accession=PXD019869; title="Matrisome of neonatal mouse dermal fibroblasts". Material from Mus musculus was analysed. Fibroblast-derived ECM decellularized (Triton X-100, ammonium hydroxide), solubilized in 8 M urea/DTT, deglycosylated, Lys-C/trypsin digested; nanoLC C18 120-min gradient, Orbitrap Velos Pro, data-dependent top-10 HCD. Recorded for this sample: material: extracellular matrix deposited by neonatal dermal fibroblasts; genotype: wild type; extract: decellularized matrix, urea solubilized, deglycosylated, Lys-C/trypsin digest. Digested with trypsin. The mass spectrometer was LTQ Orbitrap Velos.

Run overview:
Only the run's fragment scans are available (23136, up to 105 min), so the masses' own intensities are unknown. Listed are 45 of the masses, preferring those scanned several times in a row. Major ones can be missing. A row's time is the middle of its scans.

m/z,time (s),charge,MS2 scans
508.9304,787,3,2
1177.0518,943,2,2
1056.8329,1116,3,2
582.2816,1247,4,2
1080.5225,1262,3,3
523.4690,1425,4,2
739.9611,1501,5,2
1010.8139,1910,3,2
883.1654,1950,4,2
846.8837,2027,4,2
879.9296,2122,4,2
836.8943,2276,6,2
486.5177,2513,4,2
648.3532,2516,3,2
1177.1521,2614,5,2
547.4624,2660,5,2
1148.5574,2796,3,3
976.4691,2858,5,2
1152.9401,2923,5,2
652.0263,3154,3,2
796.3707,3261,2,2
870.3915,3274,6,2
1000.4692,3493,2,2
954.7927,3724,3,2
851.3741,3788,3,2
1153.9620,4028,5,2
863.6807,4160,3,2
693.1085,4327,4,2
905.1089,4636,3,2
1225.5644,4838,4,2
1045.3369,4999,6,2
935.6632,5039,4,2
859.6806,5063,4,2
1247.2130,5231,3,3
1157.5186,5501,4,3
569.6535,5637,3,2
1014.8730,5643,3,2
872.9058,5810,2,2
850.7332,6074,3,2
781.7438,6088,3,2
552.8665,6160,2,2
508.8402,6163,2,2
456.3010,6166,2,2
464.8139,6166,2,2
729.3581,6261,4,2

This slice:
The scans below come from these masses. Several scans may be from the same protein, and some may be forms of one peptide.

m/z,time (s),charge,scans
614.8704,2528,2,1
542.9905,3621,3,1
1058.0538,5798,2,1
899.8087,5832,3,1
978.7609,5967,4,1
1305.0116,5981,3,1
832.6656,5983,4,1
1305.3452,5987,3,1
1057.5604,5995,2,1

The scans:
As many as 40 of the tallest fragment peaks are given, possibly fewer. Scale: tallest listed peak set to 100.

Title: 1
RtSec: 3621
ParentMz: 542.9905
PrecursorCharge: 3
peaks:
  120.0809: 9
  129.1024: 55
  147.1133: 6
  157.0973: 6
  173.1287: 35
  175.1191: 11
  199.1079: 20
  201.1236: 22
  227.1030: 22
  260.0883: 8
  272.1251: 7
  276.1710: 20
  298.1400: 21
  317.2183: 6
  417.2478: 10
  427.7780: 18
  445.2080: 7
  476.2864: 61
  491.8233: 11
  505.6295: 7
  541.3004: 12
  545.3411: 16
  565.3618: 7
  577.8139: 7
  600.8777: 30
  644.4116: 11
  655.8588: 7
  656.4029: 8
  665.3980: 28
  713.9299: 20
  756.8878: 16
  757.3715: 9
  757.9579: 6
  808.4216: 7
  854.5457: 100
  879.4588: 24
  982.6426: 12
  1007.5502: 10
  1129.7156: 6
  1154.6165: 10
Call: ISPEAFKPLVKLER (0.99)
Annotation:
Imm-F 120.0809
a2 173.1287
y1 175.1191
int. PE-CO 199.1079
b2 201.1236
int. PE 227.1030
int. FK 276.1710
int. PEA 298.1400
y3 417.2478
y7++ 427.7780
int. PEAF 445.2080
y12+++ 476.2864
y8++ 491.8233
y4 545.3411
y9++ 565.3618
y10++ 600.8777
y5 644.4116
y11++ 665.3980
y12++ 713.9299
y7 854.5457
y8 982.6426
y9 1129.7156
Looks chimeric with: LSDGVFKADTFQGLK, charge 3, m/z 542.62; its peaks: y1 147.1133, y3 317.2183, y7 808.4216, y8 879.4588, y9 1007.5502, y10 1154.6165

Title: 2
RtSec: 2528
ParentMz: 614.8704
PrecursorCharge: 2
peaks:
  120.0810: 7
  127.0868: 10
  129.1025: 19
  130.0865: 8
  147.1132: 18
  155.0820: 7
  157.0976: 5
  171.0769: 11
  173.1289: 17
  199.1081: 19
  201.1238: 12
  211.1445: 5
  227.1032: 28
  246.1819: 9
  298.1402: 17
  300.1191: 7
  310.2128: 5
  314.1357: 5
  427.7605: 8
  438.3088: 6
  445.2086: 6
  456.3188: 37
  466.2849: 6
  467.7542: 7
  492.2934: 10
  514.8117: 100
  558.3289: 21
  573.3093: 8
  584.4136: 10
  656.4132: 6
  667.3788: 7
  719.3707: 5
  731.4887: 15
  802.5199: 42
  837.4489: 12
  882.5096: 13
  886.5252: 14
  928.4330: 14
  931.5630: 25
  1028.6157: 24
Relative to scan 1, this peptide measures about 398.22 Da lighter. Recurring here: that scan's b2. Moved by the same mass: scan 1's y4 to 147.1132 (y1 here), y5 to 246.1819 (y2 here), y7 to 456.3188 (y4 here), y8 to 584.4136 (y5 here), y9 to 731.4887 (y6 here).
Call: ISPEAFKPLVK (0.99)
Annotation:
Imm-F 120.0810
y1-H2O 129.1025
y1-NH3 130.0865
y1 147.1132
a2 173.1289
int. PE-CO 199.1081
b2 201.1238
int. PL 211.1445
int. PE 227.1032
y2 246.1819
int. PEA 298.1402
int. PLV 310.2128
int. SPE 314.1357
y4-H2O 438.3088
int. PEAF 445.2086
y4 456.3188
y8++ 466.2849
y9++ 514.8117
y10++ 558.3289
y5 584.4136
y6 731.4887
y7 802.5199
y8 931.5630
y9 1028.6157

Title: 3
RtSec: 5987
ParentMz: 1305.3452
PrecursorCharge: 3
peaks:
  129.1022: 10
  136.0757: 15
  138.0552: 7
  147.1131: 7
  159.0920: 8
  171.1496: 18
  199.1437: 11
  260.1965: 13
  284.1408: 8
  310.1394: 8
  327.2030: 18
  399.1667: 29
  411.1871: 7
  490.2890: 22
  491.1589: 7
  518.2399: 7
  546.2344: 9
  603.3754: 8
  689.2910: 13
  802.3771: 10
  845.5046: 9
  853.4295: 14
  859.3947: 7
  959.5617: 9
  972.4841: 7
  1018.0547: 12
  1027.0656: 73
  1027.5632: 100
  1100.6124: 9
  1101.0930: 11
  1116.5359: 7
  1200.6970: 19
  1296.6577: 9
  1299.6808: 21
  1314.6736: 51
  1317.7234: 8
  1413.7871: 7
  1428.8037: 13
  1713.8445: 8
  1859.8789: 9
Call: VVQC(+57.02)SDLGLDKVPWDFPPDTTLLDLQNNKITEIK selected as M+2 (0.99)
Annotation:
y1-H2O 129.1022
y1 147.1131
Imm-W 159.0920
a2 171.1496
b2 199.1437
y2 260.1965
int. PW 284.1408
int. PPD 310.1394
b3 327.2030
int. PWD 399.1667
int. PPDT 411.1871
y4 490.2890
int. QC(+57.02)SD 491.1589
int. PWDF 546.2344
y5 603.3754
b6 689.2910
b7 802.3771
y7 845.5046
b8 859.3947
y8 959.5617
b9 972.4841
y18-H2O++ 1018.0547
y18++ 1027.0656
y18++ isotope 1027.5632
y19++ 1100.6124
y10 1200.6970
b12-H2O 1296.6577
y22++ 1299.6808
b12 1314.6736
y12 1428.8037
b16 1859.8789

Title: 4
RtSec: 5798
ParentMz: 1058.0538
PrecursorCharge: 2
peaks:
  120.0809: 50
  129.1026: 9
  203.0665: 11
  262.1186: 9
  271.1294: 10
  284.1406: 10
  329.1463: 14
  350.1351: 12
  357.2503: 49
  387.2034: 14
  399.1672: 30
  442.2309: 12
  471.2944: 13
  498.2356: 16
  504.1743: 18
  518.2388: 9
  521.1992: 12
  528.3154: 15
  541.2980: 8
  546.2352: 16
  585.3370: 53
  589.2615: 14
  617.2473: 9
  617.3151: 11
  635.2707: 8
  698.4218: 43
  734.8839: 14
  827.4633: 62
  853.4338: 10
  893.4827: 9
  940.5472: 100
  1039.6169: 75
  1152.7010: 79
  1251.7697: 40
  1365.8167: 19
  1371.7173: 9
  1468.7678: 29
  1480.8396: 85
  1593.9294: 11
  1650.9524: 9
Call: SDFN(+0.98)GLN(+0.98)NVLVIELGGNPLK (0.70); else SDFNGLN(+0.98)NVLVIELGGNPLK selected as M+1 (0.20)
Annotation for the first candidate:
Imm-F 120.0809
y1-H2O 129.1026
b2 203.0665
int. N(+0.98)NV 329.1463
b3 350.1351
y3 357.2503
int. LN(+0.98)NV 442.2309
y4 471.2944
b5-H2O 504.1743
y5 528.3154
y6 585.3370
b6 635.2707
y7 698.4218
y8 827.4633
y9 940.5472
y10 1039.6169
y11 1152.7010
y12 1251.7697
y13 1365.8167
y14 1480.8396
y15 1593.9294
y16 1650.9524

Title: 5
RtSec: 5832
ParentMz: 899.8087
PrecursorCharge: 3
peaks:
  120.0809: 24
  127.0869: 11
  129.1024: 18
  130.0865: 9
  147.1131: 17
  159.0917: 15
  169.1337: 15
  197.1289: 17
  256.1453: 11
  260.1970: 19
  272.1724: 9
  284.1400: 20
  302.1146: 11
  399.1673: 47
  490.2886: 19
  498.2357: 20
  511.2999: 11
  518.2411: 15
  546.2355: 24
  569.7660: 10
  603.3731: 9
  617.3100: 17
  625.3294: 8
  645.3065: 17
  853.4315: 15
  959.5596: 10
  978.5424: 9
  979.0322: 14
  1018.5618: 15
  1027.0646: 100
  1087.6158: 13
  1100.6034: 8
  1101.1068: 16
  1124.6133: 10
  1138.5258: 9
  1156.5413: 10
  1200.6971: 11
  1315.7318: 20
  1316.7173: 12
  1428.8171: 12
Call: VPWDFPPDTTLLDLQNNKITEIK (0.99)
Annotation:
Imm-F 120.0809
y1-H2O 129.1024
y1-NH3 130.0865
y1 147.1131
Imm-W 159.0917
a2 169.1337
b2 197.1289
int. PW-CO 256.1453
y2 260.1970
int. PW 284.1400
int. WD 302.1146
int. PWD 399.1673
y4 490.2886
b4 498.2357
int. PWDF 546.2355
y5 603.3731
a5 617.3100
b5 645.3065
y8 959.5596
y17++ 978.5424
y18-NH3++ 1018.5618
y18++ 1027.0646
y9 1087.6158
y19++ 1100.6034
y19++ isotope 1101.1068
b10-H2O 1138.5258
b10 1156.5413
y10 1200.6971
y11 1315.7318
y12 1428.8171

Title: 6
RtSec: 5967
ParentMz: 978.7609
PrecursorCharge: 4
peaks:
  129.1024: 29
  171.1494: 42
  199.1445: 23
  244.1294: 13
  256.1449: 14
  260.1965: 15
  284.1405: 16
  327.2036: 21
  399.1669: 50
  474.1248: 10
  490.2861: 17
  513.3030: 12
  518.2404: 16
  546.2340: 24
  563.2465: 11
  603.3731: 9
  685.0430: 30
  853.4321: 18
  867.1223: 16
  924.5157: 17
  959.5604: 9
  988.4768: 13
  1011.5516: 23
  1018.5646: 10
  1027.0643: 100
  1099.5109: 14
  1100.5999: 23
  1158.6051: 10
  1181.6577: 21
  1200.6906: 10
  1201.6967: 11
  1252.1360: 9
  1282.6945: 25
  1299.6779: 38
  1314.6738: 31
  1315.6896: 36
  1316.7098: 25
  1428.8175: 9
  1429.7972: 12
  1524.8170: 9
Relative to scan 5, the neutral mass is about 1214.61 Da heavier. Shared peaks include scan 5's y2, y4, y5, y8, y10, y12, y18++ and y19++.
Call: VVQC(+57.02)SDLGLDKVPWDFPPDTTLLDLQNNKITEIK (0.90)
Annotation:
y1-H2O 129.1024
a2 171.1494
b2 199.1445
int. DK 244.1294
int. PW-CO 256.1449
y2 260.1965
int. PW 284.1405
b3 327.2036
int. PWD 399.1669
y4 490.2861
int. PWDF 546.2340
y5 603.3731
y18+++ 685.0430
y8 959.5604
y18++ 1027.0643
y19++ 1100.5999
y10 1200.6906
y10 isotope 1201.6967
y22++ 1299.6779
b12 1314.6738
y12 1428.8175
Looks chimeric with: NTFAEITGLSPGVTYLFK, charge 2, m/z 979.52; its peaks: b5 563.2465, y8 924.5157, y9 1011.5516, y11 1181.6577

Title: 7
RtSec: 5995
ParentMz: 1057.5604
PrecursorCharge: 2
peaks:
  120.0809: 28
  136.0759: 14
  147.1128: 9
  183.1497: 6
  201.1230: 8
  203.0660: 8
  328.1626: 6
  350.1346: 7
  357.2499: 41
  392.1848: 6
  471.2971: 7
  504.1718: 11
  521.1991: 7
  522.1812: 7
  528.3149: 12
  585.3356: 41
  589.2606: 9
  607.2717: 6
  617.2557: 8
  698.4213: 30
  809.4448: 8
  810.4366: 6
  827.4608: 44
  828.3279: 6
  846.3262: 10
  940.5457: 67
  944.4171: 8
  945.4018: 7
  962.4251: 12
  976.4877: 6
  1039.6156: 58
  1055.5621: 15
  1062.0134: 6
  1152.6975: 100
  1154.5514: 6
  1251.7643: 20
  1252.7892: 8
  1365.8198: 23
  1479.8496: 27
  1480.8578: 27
Call: SDFN(+0.98)GLNNVLVIELGGNPLK (0.95)
Annotation:
Imm-F 120.0809
y1 147.1128
b2 203.0660
int. NNV 328.1626
b3 350.1346
y3 357.2499
y4 471.2971
b5-H2O 504.1718
b5 522.1812
y5 528.3149
y6 585.3356
b6-H2O 617.2557
y7 698.4213
y8-H2O 809.4448
y8-NH3 810.4366
y8 827.4608
b8-NH3 846.3262
y9 940.5457
b9-H2O 944.4171
b9-NH3 945.4018
b9 962.4251
y10 1039.6156
y11 1152.6975
y12 1251.7643
y13 1365.8198
y14 1479.8496
y14 isotope 1480.8578

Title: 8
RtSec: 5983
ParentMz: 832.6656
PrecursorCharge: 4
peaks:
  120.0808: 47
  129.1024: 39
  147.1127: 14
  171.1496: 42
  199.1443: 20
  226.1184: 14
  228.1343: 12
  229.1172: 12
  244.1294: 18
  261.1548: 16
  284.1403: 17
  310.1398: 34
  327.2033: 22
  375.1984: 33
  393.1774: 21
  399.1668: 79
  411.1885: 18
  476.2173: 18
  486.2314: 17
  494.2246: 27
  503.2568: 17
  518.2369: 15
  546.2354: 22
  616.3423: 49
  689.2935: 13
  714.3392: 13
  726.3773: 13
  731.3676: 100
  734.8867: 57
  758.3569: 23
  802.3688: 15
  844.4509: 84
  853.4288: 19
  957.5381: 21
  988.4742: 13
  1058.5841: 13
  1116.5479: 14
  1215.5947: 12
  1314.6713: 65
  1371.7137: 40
Relative to scan 6, this peptide measures about 584.38 Da lighter. Recurring here: that scan's b2, b3 and b12. Moved by the same mass, divided by the ion's charge: that scan's y12 to 844.4509 (y7 here), y18++ to 734.8867 (y13++ here).
Call: VVQC(+57.02)SDLGLDKVPWDFPPDTTLLDLQNNK (0.99)
Annotation:
Imm-F 120.0808
y1-H2O 129.1024
y1 147.1127
a2 171.1496
b2 199.1443
int. VQ 228.1343
int. DL 229.1172
y2-NH3 244.1294
y2 261.1548
int. PW 284.1403
int. PPD 310.1398
b3 327.2033
y3 375.1984
int. PWD 399.1668
int. PPDT 411.1885
y4-NH3 486.2314
y4 503.2568
int. PWDF 546.2354
y5 616.3423
b6 689.2935
y6-NH3 714.3392
y13-NH3++ 726.3773
y6 731.3676
y13++ 734.8867
b7 802.3688
y7 844.4509
y8 957.5381
y9 1058.5841
b11 1215.5947
b12 1314.6713
y12 1371.7137

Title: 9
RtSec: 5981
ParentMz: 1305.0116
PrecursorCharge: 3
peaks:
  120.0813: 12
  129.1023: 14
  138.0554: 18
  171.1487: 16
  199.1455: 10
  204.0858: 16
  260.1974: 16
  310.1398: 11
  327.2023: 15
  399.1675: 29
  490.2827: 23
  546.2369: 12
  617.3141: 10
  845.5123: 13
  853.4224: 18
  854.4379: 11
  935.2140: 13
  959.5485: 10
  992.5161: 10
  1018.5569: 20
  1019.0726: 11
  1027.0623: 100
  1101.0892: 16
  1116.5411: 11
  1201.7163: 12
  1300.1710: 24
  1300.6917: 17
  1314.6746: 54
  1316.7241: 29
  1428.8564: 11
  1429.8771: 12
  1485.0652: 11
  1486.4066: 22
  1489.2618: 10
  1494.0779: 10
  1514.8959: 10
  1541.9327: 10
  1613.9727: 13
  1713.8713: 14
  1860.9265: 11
Call: VVQC(+57.02)SDLGLDKVPWDFPPDTTLLDLQ(+0.98)NNKITEIK (0.40); else VVQC(+57.02)SDLGLDKVPWDFPPDTTLLDLQN(+0.98)NKITEIK (0.30); else VVQC(+57.02)SDLGLDKVPWDFPPDTTLLDLQNNKITEIK selected as M+1 (0.10); else something unlisted (0.20)
Annotation for the first candidate:
Imm-F 120.0813
y1-H2O 129.1023
a2 171.1487
b2 199.1455
y2 260.1974
int. PPD 310.1398
b3 327.2023
int. PWD 399.1675
y4 490.2827
int. PWDF 546.2369
y7 845.5123
y8 959.5485
y18-H2O++ 1018.5569
y19++ 1101.0892
y22++ 1300.1710
b12 1314.6746
y11 1316.7241
y30++ 1713.8713

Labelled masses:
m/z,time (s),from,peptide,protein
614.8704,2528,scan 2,ISPEAFKPLVK,Dcn
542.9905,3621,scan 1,ISPEAFKPLVKLER,Dcn
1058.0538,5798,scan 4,SDFN(+0.98)GLN(+0.98)NVLVIELGGNPLK (uncertain),Dcn
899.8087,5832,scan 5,VPWDFPPDTTLLDLQNNKITEIK,Dcn
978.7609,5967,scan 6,VVQC(+57.02)SDLGLDKVPWDFPPDTTLLDLQNNKITEIK,Dcn
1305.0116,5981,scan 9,VVQC(+57.02)SDLGLDKVPWDFPPDTTLLDLQ(+0.98)NNKITEIK (only a guess),"Dcn, if the peptide is right"
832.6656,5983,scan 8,VVQC(+57.02)SDLGLDKVPWDFPPDTTLLDLQNNK,Dcn
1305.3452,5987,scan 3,VVQC(+57.02)SDLGLDKVPWDFPPDTTLLDLQNNKITEIK selected as M+2,Dcn
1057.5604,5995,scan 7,SDFN(+0.98)GLNNVLVIELGGNPLK,Dcn

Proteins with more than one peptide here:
- Scans 1, 2, 3, 4, 5, 6, 7 and 8: 6 peptides of Decorin (Dcn, P28654). These scans cover residues 59-92, 115-128 and 163-182 of its 354 residues. Scan 9 may belong here too.